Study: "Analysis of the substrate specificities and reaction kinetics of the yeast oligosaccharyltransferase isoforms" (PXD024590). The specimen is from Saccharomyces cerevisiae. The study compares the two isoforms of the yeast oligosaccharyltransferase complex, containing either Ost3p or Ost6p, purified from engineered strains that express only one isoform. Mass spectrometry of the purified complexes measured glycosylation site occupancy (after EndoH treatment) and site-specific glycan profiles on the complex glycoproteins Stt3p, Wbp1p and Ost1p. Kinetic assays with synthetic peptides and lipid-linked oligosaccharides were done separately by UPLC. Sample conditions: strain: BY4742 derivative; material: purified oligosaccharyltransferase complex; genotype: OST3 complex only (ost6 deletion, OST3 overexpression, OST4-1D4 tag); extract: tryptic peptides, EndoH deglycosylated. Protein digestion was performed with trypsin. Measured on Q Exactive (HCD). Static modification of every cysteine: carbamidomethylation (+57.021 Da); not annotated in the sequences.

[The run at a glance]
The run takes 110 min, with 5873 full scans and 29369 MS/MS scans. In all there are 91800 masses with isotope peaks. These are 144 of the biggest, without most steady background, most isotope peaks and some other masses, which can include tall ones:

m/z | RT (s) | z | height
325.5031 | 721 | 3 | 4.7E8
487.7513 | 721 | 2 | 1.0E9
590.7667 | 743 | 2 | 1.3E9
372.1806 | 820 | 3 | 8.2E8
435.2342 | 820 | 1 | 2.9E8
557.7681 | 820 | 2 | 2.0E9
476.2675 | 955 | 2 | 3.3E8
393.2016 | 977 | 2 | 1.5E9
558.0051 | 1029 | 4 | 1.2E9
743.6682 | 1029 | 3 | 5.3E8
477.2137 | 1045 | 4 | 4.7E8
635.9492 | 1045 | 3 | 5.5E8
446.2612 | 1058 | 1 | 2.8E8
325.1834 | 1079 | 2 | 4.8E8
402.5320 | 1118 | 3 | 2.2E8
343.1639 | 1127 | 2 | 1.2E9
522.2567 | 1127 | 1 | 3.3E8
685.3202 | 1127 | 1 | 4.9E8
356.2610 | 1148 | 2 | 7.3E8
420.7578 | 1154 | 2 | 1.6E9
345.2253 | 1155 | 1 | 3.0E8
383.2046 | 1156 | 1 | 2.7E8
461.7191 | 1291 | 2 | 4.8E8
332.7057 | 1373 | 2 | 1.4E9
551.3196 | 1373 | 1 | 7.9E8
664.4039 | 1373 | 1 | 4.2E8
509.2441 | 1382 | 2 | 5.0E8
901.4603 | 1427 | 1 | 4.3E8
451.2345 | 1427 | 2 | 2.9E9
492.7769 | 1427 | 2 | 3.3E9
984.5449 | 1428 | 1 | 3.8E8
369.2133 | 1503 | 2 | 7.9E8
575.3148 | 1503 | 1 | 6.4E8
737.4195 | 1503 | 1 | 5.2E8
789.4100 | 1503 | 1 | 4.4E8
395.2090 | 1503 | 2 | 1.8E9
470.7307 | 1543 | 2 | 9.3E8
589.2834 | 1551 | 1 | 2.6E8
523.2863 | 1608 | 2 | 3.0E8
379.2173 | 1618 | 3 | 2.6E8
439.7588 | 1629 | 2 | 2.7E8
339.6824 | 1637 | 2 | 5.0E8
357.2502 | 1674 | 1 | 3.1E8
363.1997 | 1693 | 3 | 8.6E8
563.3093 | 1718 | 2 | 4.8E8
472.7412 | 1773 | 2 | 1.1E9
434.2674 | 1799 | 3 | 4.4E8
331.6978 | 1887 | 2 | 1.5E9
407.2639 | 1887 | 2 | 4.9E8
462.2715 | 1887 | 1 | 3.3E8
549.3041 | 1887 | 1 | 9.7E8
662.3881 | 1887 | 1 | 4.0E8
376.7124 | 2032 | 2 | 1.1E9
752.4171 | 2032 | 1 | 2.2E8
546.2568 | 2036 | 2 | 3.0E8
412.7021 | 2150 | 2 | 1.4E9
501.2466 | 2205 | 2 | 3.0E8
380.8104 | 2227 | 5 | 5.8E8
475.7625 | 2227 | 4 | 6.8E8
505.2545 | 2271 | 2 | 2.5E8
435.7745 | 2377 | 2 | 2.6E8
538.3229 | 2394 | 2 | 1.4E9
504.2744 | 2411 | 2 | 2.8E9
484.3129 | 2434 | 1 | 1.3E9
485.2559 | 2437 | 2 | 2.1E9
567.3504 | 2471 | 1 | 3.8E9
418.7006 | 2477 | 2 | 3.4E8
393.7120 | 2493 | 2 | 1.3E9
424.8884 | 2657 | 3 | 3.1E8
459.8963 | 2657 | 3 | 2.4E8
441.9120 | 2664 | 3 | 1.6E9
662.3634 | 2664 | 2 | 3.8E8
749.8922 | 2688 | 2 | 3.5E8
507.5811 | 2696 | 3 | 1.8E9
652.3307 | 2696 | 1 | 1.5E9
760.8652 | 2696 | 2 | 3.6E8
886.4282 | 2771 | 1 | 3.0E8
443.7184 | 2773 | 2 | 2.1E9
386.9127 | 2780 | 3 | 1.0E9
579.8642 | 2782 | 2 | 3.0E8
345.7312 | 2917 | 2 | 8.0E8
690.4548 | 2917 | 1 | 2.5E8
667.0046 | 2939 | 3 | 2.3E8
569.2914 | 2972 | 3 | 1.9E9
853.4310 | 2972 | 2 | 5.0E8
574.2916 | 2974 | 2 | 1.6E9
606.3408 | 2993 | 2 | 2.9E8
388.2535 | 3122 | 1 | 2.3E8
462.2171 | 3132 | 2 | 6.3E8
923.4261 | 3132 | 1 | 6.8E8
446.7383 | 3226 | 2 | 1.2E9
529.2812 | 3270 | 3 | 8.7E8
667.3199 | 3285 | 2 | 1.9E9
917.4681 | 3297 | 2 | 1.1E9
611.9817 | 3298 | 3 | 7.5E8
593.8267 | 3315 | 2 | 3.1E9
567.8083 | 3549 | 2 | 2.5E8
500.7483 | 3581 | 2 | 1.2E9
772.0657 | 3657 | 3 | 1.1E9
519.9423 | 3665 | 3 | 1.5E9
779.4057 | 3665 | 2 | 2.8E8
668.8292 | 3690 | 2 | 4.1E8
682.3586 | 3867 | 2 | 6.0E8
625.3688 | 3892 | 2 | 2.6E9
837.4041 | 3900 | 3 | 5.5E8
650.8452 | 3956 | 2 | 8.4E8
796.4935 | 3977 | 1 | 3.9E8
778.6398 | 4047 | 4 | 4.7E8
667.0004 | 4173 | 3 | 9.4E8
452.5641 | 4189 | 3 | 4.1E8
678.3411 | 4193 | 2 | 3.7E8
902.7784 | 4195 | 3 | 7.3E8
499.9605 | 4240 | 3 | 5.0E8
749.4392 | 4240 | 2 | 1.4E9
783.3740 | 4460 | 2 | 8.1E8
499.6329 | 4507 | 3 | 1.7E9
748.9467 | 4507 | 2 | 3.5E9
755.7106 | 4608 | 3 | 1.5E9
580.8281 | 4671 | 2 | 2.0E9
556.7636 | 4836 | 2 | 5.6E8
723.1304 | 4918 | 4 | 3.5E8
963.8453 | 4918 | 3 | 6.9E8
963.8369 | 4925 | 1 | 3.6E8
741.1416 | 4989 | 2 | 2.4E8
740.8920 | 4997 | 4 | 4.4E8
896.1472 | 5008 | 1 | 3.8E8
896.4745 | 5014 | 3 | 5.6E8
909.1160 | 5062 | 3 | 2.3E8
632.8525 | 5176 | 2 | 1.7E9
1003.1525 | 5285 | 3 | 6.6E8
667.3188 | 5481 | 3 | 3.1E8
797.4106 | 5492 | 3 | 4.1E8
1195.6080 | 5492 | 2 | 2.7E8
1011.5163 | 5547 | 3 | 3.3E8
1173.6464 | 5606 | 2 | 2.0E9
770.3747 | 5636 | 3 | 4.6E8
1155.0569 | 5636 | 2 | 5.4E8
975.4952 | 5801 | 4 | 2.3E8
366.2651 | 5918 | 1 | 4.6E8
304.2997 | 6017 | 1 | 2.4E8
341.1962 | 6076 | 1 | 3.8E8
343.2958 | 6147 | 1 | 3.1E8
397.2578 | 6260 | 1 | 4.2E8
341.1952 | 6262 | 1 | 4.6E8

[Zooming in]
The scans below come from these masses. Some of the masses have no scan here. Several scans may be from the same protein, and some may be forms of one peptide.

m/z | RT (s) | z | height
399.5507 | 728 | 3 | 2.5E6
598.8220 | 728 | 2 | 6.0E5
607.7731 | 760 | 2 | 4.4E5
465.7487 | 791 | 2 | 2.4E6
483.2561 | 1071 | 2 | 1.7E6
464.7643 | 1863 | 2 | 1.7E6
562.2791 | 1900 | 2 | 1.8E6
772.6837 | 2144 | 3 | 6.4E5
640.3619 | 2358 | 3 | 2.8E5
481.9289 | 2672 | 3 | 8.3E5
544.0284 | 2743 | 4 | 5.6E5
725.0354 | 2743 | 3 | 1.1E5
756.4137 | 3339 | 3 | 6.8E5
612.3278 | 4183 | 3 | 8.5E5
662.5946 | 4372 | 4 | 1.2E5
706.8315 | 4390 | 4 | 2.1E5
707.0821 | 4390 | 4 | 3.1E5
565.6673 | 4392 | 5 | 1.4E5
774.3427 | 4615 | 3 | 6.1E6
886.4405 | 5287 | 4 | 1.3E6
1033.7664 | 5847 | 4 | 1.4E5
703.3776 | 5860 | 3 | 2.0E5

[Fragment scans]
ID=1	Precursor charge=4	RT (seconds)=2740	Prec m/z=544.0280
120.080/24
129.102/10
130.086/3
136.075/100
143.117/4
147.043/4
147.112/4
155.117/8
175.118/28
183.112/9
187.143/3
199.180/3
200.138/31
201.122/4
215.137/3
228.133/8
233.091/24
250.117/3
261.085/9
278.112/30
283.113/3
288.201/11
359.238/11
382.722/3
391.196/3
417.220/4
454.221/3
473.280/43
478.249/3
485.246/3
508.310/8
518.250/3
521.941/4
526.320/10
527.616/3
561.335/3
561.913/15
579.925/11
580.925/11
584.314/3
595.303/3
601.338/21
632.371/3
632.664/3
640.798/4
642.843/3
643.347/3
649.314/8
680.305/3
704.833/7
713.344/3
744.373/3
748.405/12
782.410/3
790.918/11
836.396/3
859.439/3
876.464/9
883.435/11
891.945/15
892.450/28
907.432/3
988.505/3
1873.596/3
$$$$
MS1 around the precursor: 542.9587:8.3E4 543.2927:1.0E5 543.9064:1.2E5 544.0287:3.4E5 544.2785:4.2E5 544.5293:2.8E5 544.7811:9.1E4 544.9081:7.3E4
Peak assignments:
- 175.118: y1+
- 288.201: y2+
- 359.238: y3+
- 473.280: y4+
- 601.338: y5+
- 748.405: y6+
- 876.464: y7+
- 790.918: y13++
- 527.616: y13+++
- 891.945: y15++
- 632.664: y16+++
- 278.112: b2+
- 391.196: b3+
- 649.314: b11++
- 713.344: b12++
- 584.314: y5-NH3+
- 859.439: y7-NH3+
- 782.410: y13-NH3++
- 883.435: y15-NH3++
- 261.085: b2-NH3+
- 640.798: b11-NH3++
- 704.833: b12-NH3++
- 250.117: a2+
- 183.112: int(IS-H2O)
- 200.138: int(NI-CO)
- 201.122: int(IS)
- 228.133: int(NI)
- 478.249: int(SRPH)
- 120.080: imm F
- 136.075: imm Y
- 892.450: y15++ iso1
Top candidate: YNISDSRPHVQQFQNAIR
ID confidence: 0.99
Source protein: Phospholipid-transporting ATPase DRS2 (DRS2, P39524)

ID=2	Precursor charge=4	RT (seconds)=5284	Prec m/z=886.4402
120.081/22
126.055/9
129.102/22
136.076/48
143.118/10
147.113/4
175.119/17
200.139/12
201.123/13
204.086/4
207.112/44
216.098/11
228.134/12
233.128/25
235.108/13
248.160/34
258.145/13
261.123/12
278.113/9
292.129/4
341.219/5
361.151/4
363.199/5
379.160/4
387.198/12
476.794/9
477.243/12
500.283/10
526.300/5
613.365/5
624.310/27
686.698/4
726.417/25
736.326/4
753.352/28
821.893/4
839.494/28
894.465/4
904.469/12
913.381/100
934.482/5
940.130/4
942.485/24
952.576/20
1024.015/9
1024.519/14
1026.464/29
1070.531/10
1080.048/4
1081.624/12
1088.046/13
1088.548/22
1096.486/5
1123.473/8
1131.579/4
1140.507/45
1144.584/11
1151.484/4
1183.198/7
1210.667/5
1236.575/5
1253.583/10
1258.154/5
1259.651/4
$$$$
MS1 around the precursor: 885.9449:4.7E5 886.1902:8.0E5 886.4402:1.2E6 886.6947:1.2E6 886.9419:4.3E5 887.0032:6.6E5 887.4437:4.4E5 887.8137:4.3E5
Peak assignments:
- 175.119: y1+
- 363.199: y3+
- 477.243: y4+
- 624.310: y5+
- 753.352: y6+
- 913.381: y7+
- 1026.464: y8+
- 1140.507: y9+
- 1253.583: y10+
- 526.300: b5+
- 726.417: b7+
- 839.494: b8+
- 952.576: b9+
- 476.794: b9++
- 1081.624: b10+
- 1210.667: b11+
- 942.485: b17++
- 1024.015: b18++
- 1088.046: b19++
- 1144.584: b20++
- 1258.154: b22++
- 736.326: y6-NH3+
- 1123.473: y9-NH3+
- 1236.575: y10-NH3+
- 200.139: int(LN-CO)
- 201.123: int(VT)
- 228.134: int(LN)
- 258.145: int(EK)
- 292.129: int(YQ)
- 341.219: int(LLN)
- 120.081: imm F
- 136.076: imm Y
- 1024.519: b18++ iso1
- 1088.548: b19++ iso1
Top candidate: KPNSVTVLLEETGEEKEYQLLNICEFNSTR isolated at M+2
ID confidence: 0.90
Source protein: Phospholipid-transporting ATPase DRS2 (DRS2, P39524)

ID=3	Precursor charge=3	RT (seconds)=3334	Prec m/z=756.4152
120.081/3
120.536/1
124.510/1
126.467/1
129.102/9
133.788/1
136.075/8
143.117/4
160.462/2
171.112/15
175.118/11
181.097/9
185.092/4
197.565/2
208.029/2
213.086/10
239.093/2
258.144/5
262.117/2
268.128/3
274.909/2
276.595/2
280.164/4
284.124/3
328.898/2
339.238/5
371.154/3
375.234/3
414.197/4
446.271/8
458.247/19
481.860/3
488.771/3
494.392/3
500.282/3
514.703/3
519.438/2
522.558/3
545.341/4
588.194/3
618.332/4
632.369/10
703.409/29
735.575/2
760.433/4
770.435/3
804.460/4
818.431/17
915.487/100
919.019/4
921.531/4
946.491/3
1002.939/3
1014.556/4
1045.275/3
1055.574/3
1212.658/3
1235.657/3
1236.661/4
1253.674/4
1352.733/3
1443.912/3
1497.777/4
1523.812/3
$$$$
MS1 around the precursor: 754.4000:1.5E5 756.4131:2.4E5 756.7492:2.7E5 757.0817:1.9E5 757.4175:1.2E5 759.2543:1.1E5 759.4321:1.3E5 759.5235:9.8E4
Peak assignments:
- 175.118: y1+
- 375.234: y3+
- 446.271: y4+
- 545.341: y5+
- 632.369: y6+
- 703.409: y7+
- 818.431: y8+
- 915.487: y9+
- 458.247: y9++
- 1014.556: y10+
- 1212.658: y12+
- 1497.777: y15+
- 171.112: b2+
- 258.144: b3+
- 770.435: b8+
- 1055.574: b11+
- 1253.674: b13+
- 1352.733: b14+
- 414.197: b5-H2O+
- 1235.657: b13-H2O+
- 618.332: b13-H2O++
- 143.117: a2+
- 185.092: int(SP)
- 213.086: int(PD)
- 284.124: int(PDA)
- 339.238: int(PLK)
- 371.154: int(PDAS)
- 1236.661: b13-H2O+ iso1
Top candidate: VASSSPLKPTSPTVPDASVASLR
ID confidence: 0.99
Source protein: ATP-dependent helicase FUN30 (FUN30, P31380)

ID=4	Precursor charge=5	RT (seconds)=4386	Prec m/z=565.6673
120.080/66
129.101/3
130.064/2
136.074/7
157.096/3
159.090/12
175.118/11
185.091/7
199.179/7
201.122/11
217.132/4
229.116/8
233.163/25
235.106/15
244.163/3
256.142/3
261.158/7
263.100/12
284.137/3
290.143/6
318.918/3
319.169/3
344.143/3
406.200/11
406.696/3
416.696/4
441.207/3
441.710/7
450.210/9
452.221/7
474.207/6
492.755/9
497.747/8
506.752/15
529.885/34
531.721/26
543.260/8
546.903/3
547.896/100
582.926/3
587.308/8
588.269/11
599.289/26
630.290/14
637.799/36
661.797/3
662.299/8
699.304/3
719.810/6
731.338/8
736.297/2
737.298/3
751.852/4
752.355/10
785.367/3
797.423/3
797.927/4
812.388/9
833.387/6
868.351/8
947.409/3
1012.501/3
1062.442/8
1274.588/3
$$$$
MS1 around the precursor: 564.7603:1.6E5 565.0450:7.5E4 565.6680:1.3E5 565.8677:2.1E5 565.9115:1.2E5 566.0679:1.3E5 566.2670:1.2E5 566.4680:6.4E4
Peak assignments:
- 175.118: y1+
- 319.169: y3+
- 406.200: y4+
- 543.260: y5+
- 630.290: y6+
- 731.338: y7+
- 416.696: y8++
- 947.409: y9+
- 474.207: y9++
- 1062.442: y10+
- 531.721: y10++
- 588.269: y11++
- 661.797: y12++
- 450.210: b8++
- 1012.501: b9+
- 506.752: b9++
- 1274.588: b11+
- 637.799: b11++
- 751.852: b13++
- 441.207: b8-H2O++
- 497.747: b9-H2O++
- 201.122: int(DI-CO)
- 229.116: int(DI)
- 233.163: int(LF-CO)
- 235.106: int(FD-CO)
- 261.158: int(LF)
- 263.100: int(FD)
- 344.143: int(DID)
- 120.080: imm F
Top candidate: RKPGEDDTLFDIDFLDDTTSHSGSR
ID confidence: 0.99
Source protein: Phospholipid-transporting ATPase DRS2 (DRS2, P39524)

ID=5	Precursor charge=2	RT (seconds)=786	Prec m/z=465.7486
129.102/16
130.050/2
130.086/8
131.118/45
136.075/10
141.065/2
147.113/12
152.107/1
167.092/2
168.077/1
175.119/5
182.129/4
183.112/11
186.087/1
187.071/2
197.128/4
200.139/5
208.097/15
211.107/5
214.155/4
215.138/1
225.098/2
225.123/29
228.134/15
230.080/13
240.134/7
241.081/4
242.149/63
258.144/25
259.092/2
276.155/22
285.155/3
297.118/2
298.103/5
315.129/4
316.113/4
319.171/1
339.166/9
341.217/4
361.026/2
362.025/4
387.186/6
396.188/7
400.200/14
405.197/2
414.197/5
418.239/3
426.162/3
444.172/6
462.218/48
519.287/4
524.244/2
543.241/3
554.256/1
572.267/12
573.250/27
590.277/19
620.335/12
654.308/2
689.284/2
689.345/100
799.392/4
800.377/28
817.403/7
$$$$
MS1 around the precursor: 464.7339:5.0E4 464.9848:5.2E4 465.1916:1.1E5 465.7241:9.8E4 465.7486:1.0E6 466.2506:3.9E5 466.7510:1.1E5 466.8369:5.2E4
Peak assignments:
- 147.113: y1+
- 276.155: y2+
- 405.197: y3+
- 462.218: y4+
- 590.277: y5+
- 689.345: y6+
- 817.403: y7+
- 242.149: b2+
- 341.217: b3+
- 129.102: y1-H2O+
- 130.086: y1-NH3+
- 258.144: y2-H2O+
- 387.186: y3-H2O+
- 572.267: y5-H2O+
- 573.250: y5-NH3+
- 799.392: y7-H2O+
- 800.377: y7-NH3+
- 400.200: y7-H2O++
- 225.123: b2-NH3+
- 214.155: a2+
- 186.087: int(QG)
- 187.071: int(GE)
- 200.139: int(QV-CO)
- 228.134: int(QV)
- 241.081: int(EE-H2O)
- 259.092: int(EE)
- 285.155: int(VQG)
- 297.118: int(QGE-H2O)
- 298.103: int(GEE-H2O)
- 315.129: int(QGE)
- 316.113: int(GEE)
- 414.197: int(VQGE)
- 444.172: int(QGEE)
Top candidate: LQVQGEEK
ID confidence: 0.99
Source protein: Delta(24(24(1)))-sterol reductase ERG4 (ERG4, P25340)

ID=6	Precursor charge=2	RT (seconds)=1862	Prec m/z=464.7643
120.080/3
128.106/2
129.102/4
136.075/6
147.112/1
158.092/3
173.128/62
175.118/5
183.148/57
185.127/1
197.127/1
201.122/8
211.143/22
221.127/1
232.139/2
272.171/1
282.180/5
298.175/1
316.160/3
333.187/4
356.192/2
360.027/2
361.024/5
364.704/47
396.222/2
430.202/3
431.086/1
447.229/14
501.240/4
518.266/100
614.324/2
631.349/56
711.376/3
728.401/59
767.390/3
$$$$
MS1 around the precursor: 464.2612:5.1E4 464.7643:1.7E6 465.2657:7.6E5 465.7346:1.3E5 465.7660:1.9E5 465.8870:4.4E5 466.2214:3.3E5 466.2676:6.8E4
Peak assignments:
- 175.118: y1+
- 232.139: y2+
- 333.187: y3+
- 447.229: y4+
- 518.266: y5+
- 631.349: y6+
- 728.401: y7+
- 364.704: y7++
- 201.122: b2+
- 298.175: b3+
- 158.092: y1-NH3+
- 316.160: y3-NH3+
- 430.202: y4-NH3+
- 501.240: y5-NH3+
- 614.324: y6-NH3+
- 711.376: y7-NH3+
- 356.192: y7-NH3++
- 173.128: a2+
- 183.148: int(LP-CO)
- 185.127: int(LA)
- 211.143: int(LP)
- 282.180: int(PLA)
- 396.222: int(PLAN)
Top candidate: SLPLANTGR
ID confidence: 0.99
Source protein: ATP-dependent helicase FUN30 (FUN30, P31380)

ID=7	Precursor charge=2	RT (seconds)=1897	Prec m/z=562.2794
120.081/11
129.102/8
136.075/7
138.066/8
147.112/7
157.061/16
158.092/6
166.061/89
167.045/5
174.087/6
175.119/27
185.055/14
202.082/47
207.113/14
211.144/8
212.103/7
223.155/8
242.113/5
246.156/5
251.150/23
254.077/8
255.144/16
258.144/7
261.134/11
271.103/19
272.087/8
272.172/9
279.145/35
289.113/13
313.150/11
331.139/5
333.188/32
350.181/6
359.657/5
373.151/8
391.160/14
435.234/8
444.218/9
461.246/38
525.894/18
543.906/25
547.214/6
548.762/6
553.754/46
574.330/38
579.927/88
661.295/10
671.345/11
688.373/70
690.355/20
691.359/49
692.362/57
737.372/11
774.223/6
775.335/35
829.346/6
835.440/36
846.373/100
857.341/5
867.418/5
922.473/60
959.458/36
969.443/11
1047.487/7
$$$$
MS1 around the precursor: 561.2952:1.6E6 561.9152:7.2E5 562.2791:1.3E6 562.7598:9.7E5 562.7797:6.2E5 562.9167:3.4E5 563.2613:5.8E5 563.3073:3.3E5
Peak assignments:
- 175.119: y1+
- 246.156: y2+
- 333.188: y3+
- 461.246: y4+
- 574.330: y5+
- 688.373: y6+
- 835.440: y7+
- 922.473: y8+
- 202.082: b2+
- 289.113: b3+
- 158.092: y1-NH3+
- 444.218: y4-NH3+
- 671.345: y6-NH3+
- 185.055: b2-NH3+
- 271.103: b3-H2O+
- 272.087: b3-NH3+
- 174.087: a2+
- 120.081: imm F
Top candidate: SNSFNLQSAR
ID confidence: 0.99
Source protein: ATP-dependent helicase FUN30 (FUN30, P31380)

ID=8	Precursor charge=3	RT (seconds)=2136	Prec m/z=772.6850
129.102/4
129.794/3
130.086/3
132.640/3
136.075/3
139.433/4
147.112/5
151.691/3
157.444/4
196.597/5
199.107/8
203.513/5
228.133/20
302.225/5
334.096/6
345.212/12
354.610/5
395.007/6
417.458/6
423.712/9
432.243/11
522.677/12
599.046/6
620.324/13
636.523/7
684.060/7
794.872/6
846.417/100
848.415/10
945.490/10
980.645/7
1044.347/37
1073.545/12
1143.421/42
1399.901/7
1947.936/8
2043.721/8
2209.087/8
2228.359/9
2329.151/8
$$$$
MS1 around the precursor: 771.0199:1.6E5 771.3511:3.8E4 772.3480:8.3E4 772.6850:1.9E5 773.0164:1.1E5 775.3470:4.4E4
Peak assignments:
- 147.112: y1+
- 345.212: y3+
- 432.243: y4+
- 620.324: y6+
- 846.417: y8+
- 423.712: y8++
- 945.490: y9+
- 1073.545: y10+
- 1044.347: b10+
- 522.677: b10++
- 1143.421: b11+
- 129.102: y1-H2O+
- 130.086: y1-NH3+
- 199.107: int(PT)
- 228.133: int(VQ)
Top candidate: SGSHSNDEDDVVQVPETSSPTK isolated at M+1
ID confidence: 0.90
Source protein: ATP-dependent helicase FUN30 (FUN30, P31380)

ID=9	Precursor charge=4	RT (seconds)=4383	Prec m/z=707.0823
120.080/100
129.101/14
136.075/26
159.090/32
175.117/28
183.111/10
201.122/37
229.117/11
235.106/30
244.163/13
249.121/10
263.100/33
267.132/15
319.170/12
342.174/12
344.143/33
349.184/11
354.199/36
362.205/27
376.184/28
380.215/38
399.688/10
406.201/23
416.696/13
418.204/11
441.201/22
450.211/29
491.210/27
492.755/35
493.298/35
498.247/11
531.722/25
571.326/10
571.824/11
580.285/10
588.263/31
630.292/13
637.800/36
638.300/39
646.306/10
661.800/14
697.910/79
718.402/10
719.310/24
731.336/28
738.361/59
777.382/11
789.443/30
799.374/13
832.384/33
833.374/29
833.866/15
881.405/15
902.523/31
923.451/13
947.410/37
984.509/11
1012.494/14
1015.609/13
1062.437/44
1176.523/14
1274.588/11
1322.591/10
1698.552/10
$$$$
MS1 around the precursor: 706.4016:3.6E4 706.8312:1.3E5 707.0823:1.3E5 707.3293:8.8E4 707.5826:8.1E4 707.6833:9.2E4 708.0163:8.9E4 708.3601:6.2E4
Peak assignments:
- 175.117: y1+
- 319.170: y3+
- 406.201: y4+
- 630.292: y6+
- 731.336: y7+
- 832.384: y8+
- 416.696: y8++
- 947.410: y9+
- 1062.437: y10+
- 531.722: y10++
- 588.263: y11++
- 1322.591: y12+
- 661.800: y12++
- 719.310: y13++
- 342.174: b6++
- 399.688: b7++
- 450.211: b8++
- 1012.494: b9+
- 580.285: b10++
- 1274.588: b11+
- 637.800: b11++
- 881.405: b8-H2O+
- 441.201: b8-H2O++
- 984.509: a9+
- 201.122: int(DI-CO)
- 229.117: int(DI)
- 235.106: int(FD-CO)
- 263.100: int(FD)
- 344.143: int(DID)
- 362.205: int(TLF)
- 376.184: int(LFD)
- 491.210: int(FDID)
- 120.080: imm F
- 638.300: b11++ iso1
Top candidate: RKPGEDDTLFDIDFLDDTTSHSGSR isolated at M+1
ID confidence: 0.99
Source protein: Phospholipid-transporting ATPase DRS2 (DRS2, P39524)

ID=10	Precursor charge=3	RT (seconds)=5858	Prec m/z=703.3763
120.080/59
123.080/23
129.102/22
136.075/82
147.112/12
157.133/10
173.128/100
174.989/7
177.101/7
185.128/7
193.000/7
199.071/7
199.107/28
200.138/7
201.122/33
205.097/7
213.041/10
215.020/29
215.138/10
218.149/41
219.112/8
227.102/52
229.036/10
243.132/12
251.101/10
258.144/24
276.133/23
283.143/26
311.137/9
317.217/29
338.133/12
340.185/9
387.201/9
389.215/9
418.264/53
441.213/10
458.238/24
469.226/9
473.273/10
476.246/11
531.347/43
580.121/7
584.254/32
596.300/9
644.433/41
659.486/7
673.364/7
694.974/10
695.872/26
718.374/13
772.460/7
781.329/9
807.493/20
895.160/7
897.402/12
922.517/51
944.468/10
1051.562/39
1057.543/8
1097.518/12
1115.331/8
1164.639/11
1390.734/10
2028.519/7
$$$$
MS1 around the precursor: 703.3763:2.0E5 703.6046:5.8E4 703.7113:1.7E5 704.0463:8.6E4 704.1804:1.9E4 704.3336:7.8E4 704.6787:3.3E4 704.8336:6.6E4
Peak assignments:
- 147.112: y1+
- 218.149: y2+
- 317.217: y3+
- 418.264: y4+
- 531.347: y5+
- 644.433: y6+
- 807.493: y7+
- 922.517: y8+
- 1051.562: y9+
- 1164.639: y10+
- 1390.734: y12+
- 695.872: y12++
- 201.122: b2+
- 258.144: b3+
- 476.246: b5+
- 718.374: b7+
- 944.468: b9+
- 1057.543: b10+
- 129.102: y1-H2O+
- 200.138: y2-H2O+
- 387.201: b4-H2O+
- 458.238: b5-H2O+
- 173.128: a2+
- 157.133: int(AL-CO)
- 177.101: int(GF-CO)
- 185.128: int(AL)
- 199.107: int(EP-CO)
- 205.097: int(GF)
- 215.138: int(LT)
- 219.112: int(FA)
- 227.102: int(EP)
- 243.132: int(LE)
- 276.133: int(GFA)
- 340.185: int(LEP)
- 389.215: int(LGFA)
- 469.226: int(LEPE)
- 584.254: int(PELED)
- 120.080: imm F
- 136.075: imm Y
Top candidate: SLGFALEPELEDYLLTVAK
ID confidence: 0.99
Source protein: Phospholipid-transporting ATPase DRS2 (DRS2, P39524)

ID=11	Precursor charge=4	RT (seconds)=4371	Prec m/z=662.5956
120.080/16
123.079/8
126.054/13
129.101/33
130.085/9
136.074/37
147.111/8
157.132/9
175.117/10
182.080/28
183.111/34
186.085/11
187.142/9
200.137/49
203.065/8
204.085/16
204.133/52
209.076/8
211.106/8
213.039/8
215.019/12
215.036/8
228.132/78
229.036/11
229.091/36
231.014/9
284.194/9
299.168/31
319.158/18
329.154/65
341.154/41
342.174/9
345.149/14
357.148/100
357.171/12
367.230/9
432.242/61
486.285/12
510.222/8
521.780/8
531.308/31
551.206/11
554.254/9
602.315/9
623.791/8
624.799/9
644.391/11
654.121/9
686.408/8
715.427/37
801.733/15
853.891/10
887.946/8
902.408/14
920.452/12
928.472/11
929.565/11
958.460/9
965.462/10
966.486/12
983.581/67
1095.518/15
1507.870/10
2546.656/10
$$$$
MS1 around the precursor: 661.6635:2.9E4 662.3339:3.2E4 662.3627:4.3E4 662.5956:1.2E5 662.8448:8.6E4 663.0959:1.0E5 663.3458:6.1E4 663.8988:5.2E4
Peak assignments:
- 147.111: y1+
- 204.133: y2+
- 319.158: y3+
- 432.242: y4+
- 531.308: y5+
- 644.391: y6+
- 715.427: y7+
- 929.565: y9+
- 928.472: y17++
- 228.132: b2+
- 299.168: b3+
- 920.452: b8+
- 129.101: y1-H2O+
- 130.085: y1-NH3+
- 211.106: b2-NH3+
- 200.137: a2+
- 284.194: int(ALV)
- 357.171: int(LNE)
Top candidate: INALNEHQLSTHDMNTLALVIDGK
ID confidence: 0.99
Source protein: Phospholipid-transporting ATPase DRS2 (DRS2, P39524)

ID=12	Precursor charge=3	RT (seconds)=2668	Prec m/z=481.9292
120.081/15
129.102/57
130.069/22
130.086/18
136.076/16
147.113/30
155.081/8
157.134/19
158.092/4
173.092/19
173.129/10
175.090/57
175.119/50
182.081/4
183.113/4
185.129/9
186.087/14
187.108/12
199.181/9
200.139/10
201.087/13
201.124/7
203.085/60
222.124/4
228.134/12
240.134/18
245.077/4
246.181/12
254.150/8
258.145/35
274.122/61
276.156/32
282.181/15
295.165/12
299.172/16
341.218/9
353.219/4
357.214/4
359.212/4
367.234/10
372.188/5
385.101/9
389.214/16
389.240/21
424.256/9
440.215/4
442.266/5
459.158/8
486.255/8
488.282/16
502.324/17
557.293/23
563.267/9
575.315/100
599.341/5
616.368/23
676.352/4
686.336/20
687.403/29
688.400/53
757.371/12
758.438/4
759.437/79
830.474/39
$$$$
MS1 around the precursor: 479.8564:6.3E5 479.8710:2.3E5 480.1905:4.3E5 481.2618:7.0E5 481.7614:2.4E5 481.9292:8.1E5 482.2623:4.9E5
Peak assignments:
- 147.113: y1+
- 276.156: y2+
- 389.240: y3+
- 502.324: y4+
- 616.368: y5+
- 687.403: y6+
- 758.438: y7+
- 201.087: b2+
- 442.266: b4+
- 557.293: b5+
- 686.336: b6+
- 757.371: b7+
- 129.102: y1-H2O+
- 130.086: y1-NH3+
- 258.145: y2-H2O+
- 130.069: y2-NH3++
- 599.341: y5-NH3+
- 424.256: b4-H2O+
- 173.092: a2+
- 299.172: int(ANL)
- 341.218: int(NLI)
- 357.214: int(KLD)
- 486.255: int(EKLD)
Top candidate: AEKLDEAANLIEK
ID confidence: 0.99
Source protein: Phospholipid-transporting ATPase DRS2 (DRS2, P39524)
Probably co-isolated: MAALSVVDR (2+, m/z 481.26): y1+ 175.119, b2+ 203.085, b3+ 274.122, y3+ 389.214, y4+ 488.282, y5+ 575.315, y6+ 688.400, y7+ 759.437, y8+ 830.474

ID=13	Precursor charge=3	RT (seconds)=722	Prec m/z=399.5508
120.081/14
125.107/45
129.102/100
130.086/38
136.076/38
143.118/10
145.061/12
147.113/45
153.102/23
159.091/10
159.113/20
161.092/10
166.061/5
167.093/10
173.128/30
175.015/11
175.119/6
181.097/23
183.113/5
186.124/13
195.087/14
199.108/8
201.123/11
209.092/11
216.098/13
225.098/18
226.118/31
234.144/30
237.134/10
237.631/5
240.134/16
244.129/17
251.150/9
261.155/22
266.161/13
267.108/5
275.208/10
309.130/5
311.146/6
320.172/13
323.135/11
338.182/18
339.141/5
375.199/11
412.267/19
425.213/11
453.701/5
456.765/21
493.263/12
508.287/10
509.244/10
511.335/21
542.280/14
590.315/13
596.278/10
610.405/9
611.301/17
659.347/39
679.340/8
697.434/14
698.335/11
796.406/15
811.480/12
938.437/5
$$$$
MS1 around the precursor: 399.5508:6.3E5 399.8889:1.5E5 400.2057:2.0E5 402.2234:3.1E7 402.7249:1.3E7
Peak assignments:
- 147.113: y1+
- 261.155: y2+
- 375.199: y3+
- 659.347: y6+
- 796.406: y7+
- 542.280: y10++
- 201.123: b2+
- 129.102: y1-H2O+
- 130.086: y1-NH3+
- 244.129: y2-NH3+
- 183.113: b2-H2O+
- 173.128: a2+
- 309.130: int(HGN)
- 320.172: int(SIH-H2O)
- 338.182: int(SIH)
- 425.213: int(SSIH)
Top candidate: LSSIHGNINNK
ID confidence: 0.99
Source protein: ATP-dependent helicase FUN30 (FUN30, P31380)

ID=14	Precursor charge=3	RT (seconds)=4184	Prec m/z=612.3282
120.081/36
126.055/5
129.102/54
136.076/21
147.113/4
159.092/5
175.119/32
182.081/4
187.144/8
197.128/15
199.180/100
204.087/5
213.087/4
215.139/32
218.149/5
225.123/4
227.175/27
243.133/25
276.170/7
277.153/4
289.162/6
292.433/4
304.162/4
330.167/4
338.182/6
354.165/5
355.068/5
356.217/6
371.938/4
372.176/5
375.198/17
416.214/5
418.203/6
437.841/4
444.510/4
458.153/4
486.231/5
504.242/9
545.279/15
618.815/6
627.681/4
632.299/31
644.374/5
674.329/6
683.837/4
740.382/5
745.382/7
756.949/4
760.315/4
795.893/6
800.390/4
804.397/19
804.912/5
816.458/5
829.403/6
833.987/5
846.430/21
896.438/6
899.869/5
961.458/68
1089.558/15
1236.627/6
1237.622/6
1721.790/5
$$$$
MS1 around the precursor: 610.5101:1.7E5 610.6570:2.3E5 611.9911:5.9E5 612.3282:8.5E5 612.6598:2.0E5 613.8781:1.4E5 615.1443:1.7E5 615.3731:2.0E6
Peak assignments:
- 175.119: y1+
- 304.162: y2+
- 375.198: y3+
- 504.242: y4+
- 632.299: y5+
- 745.382: y6+
- 846.430: y7+
- 961.458: y8+
- 1089.558: y9+
- 545.279: y9++
- 1236.627: y10+
- 618.815: y10++
- 804.397: y13++
- 227.175: b2+
- 356.217: b3+
- 486.231: y4-H2O+
- 829.403: y7-NH3+
- 674.329: y11-H2O++
- 795.893: y13-NH3++
- 199.180: a2+
- 187.144: int(TL-CO)
- 197.128: int(TL-H2O)
- 215.139: int(TL)
- 225.123: int(IE-H2O)
- 243.133: int(IE)
- 276.170: int(FK)
- 330.167: int(DTL)
- 354.165: int(ELE-H2O)
- 372.176: int(ELE)
- 120.081: imm F
- 1237.622: y10+ iso1
Top candidate: LIELEFKDTLQEAER isolated at M+1
ID confidence: 0.99
Source protein: Translocation protein SEC66 (SEC66, P33754)

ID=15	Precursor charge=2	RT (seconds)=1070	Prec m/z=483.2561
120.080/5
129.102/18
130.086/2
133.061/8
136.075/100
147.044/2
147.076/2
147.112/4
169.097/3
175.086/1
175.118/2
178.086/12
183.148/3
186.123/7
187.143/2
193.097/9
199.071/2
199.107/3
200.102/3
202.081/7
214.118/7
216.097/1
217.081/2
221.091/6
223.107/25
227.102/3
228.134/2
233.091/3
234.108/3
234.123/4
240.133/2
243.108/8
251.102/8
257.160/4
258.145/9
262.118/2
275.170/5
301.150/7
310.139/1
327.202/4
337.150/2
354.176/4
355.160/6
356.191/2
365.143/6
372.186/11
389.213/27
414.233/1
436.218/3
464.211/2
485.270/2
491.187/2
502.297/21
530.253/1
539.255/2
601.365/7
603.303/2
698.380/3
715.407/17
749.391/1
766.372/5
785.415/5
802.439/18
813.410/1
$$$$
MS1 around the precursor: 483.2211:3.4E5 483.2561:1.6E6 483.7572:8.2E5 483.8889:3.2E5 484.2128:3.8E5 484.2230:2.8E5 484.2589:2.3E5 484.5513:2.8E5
Peak assignments:
- 147.112: y1+
- 275.170: y2+
- 389.213: y3+
- 502.297: y4+
- 601.365: y5+
- 715.407: y6+
- 802.439: y7+
- 251.102: b2+
- 365.143: b3+
- 464.211: b4+
- 129.102: y1-H2O+
- 130.086: y1-NH3+
- 257.160: y2-H2O+
- 258.145: y2-NH3+
- 372.186: y3-NH3+
- 485.270: y4-NH3+
- 698.380: y6-NH3+
- 785.415: y7-NH3+
- 233.091: b2-H2O+
- 223.107: a2+
- 337.150: a3+
- 436.218: a4+
- 186.123: int(NV-CO)
- 202.081: int(SN)
- 214.118: int(NV)
- 228.134: int(IN)
- 243.108: int(NQ)
- 301.150: int(SNV)
- 327.202: int(NVI)
- 356.191: int(INQ)
- 414.233: int(SNVI)
- 136.075: imm Y
Top candidate: YSNVINQK
ID confidence: 0.99
Source protein: ATP-dependent helicase FUN30 (FUN30, P31380)

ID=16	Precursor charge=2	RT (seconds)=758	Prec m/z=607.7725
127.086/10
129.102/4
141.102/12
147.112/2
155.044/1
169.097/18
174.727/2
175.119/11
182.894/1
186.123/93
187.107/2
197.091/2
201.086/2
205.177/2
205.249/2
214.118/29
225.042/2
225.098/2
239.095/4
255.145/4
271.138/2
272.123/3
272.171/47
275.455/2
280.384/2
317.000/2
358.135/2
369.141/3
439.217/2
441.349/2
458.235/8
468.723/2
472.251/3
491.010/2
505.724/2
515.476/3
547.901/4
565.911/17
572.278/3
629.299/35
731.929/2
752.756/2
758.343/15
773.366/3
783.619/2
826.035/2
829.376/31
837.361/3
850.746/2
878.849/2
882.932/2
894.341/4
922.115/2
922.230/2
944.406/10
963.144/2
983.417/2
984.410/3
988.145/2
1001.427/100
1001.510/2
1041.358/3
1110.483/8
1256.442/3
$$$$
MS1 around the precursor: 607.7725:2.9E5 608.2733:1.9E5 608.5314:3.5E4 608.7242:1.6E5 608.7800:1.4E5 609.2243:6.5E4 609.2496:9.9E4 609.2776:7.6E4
Peak assignments:
- 175.119: y1+
- 272.171: y2+
- 458.235: y4+
- 572.278: y5+
- 629.299: y6+
- 758.343: y7+
- 829.376: y8+
- 944.406: y9+
- 1001.427: y10+
- 214.118: b2+
- 271.138: b3+
- 255.145: y2-NH3+
- 983.417: y10-H2O+
- 197.091: b2-NH3+
- 369.141: b4-NH3+
- 186.123: a2+
- 201.086: int(AE)
- 272.123: int(VGD)
- 358.135: int(EGNG)
Top candidate: NVGDAEGNGEPR
ID confidence: 0.99
Source protein: Phospholipid-transporting ATPase DRS2 (DRS2, P39524)

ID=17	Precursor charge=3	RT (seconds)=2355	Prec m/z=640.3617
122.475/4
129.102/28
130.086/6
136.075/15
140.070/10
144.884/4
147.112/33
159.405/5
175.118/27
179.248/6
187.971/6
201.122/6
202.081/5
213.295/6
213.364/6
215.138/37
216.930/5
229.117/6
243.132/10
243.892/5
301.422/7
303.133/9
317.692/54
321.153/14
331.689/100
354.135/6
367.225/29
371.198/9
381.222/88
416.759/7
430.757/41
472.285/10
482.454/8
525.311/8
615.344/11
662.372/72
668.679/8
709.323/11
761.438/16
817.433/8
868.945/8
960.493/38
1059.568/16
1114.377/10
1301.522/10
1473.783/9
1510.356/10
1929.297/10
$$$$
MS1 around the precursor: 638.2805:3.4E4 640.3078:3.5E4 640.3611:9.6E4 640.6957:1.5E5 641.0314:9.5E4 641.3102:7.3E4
Peak assignments:
- 147.112: y1+
- 960.493: y9+
- 1059.568: y10+
- 201.122: b2+
- 525.311: b5+
- 662.372: b6+
- 331.689: b6++
- 761.438: b7+
- 381.222: b7++
- 430.757: b8++
- 129.102: y1-H2O+
- 130.086: y1-NH3+
- 202.081: int(SN)
- 229.117: int(EV)
Top candidate: LSRPAHVVVSNGEVEVVK
ID confidence: 0.90
Source protein: DnaJ-related protein SCJ1 (SCJ1, P25303)

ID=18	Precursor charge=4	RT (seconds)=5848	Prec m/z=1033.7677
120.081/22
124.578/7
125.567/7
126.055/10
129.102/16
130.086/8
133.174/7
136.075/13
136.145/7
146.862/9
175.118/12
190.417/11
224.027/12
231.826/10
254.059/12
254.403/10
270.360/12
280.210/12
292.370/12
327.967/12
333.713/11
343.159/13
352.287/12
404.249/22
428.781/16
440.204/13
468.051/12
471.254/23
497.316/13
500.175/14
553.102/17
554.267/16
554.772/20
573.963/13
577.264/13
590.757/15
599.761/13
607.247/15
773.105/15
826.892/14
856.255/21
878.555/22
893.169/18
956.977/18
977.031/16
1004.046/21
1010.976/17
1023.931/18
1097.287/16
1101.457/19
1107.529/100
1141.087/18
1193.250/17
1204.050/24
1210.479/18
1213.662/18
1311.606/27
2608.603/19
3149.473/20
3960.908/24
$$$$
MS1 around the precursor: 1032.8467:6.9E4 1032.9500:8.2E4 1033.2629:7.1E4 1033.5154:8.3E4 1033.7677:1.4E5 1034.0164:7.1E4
Peak assignments:
- 404.249: y4+
- 1107.529: y10+
- 554.267: y10++
- 471.254: b4+
- 1101.457: b10+
- 599.761: b11++
- 1311.606: b12+
- 129.102: y1-H2O+
- 130.086: y1-NH3+
- 590.757: b11-H2O++
- 343.159: int(LND)
- 120.081: imm F
- 554.772: y10++ iso1
Top candidate: KLNDPSDEDSPIINDFLTLLATCHTVIPEFQSDGSIK isolated at M+2
ID confidence: 0.60
Source protein: Phospholipid-transporting ATPase DRS2 (DRS2, P39524), if the peptide is right

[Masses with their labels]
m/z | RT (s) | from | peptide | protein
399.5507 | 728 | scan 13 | LSSIHGNINNK | FUN30
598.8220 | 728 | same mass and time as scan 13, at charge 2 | LSSIHGNINNK | FUN30
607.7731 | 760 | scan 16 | NVGDAEGNGEPR | DRS2
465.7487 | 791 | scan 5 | LQVQGEEK | ERG4
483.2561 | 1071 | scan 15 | YSNVINQK | FUN30
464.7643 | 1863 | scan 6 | SLPLANTGR | FUN30
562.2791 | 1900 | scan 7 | SNSFNLQSAR | FUN30
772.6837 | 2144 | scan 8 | SGSHSNDEDDVVQVPETSSPTK isolated at M+1 | FUN30
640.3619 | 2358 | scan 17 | LSRPAHVVVSNGEVEVVK | SCJ1
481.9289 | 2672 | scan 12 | AEKLDEAANLIEK | DRS2
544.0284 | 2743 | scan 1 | YNISDSRPHVQQFQNAIR | DRS2
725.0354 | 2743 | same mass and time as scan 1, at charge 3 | YNISDSRPHVQQFQNAIR | DRS2
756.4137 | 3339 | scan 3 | VASSSPLKPTSPTVPDASVASLR | FUN30
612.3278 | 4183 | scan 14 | LIELEFKDTLQEAER isolated at M+1 | SEC66
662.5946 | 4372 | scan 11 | INALNEHQLSTHDMNTLALVIDGK | DRS2
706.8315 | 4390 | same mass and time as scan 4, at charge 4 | RKPGEDDTLFDIDFLDDTTSHSGSR | DRS2
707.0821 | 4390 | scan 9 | RKPGEDDTLFDIDFLDDTTSHSGSR isolated at M+1 | DRS2
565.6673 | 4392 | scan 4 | RKPGEDDTLFDIDFLDDTTSHSGSR | DRS2
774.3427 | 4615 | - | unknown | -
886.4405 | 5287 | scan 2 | KPNSVTVLLEETGEEKEYQLLNICEFNSTR isolated at M+2 | DRS2
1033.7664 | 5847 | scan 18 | KLNDPSDEDSPIINDFLTLLATCHTVIPEFQSDGSIK isolated at M+2 (uncertain) | DRS2, if the peptide is right
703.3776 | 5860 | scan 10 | SLGFALEPELEDYLLTVAK | DRS2

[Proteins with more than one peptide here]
- Scans 1, 2, 4, 9, 10, 11, 12 and 16: 7 peptides of Phospholipid-transporting ATPase DRS2 (DRS2, P39524). These scans cover residues 11-35, 172-183, 673-702, 787-799, 877-919 and 1244-1261 of its 1355 residues. Scan 18 may belong here too.
- Scans 3, 6, 7, 8, 13 and 15: 6 peptides of ATP-dependent helicase FUN30 (FUN30, P31380). These scans cover residues 2-46, 96-105, 138-157 and 174-181 of its 1131 residues.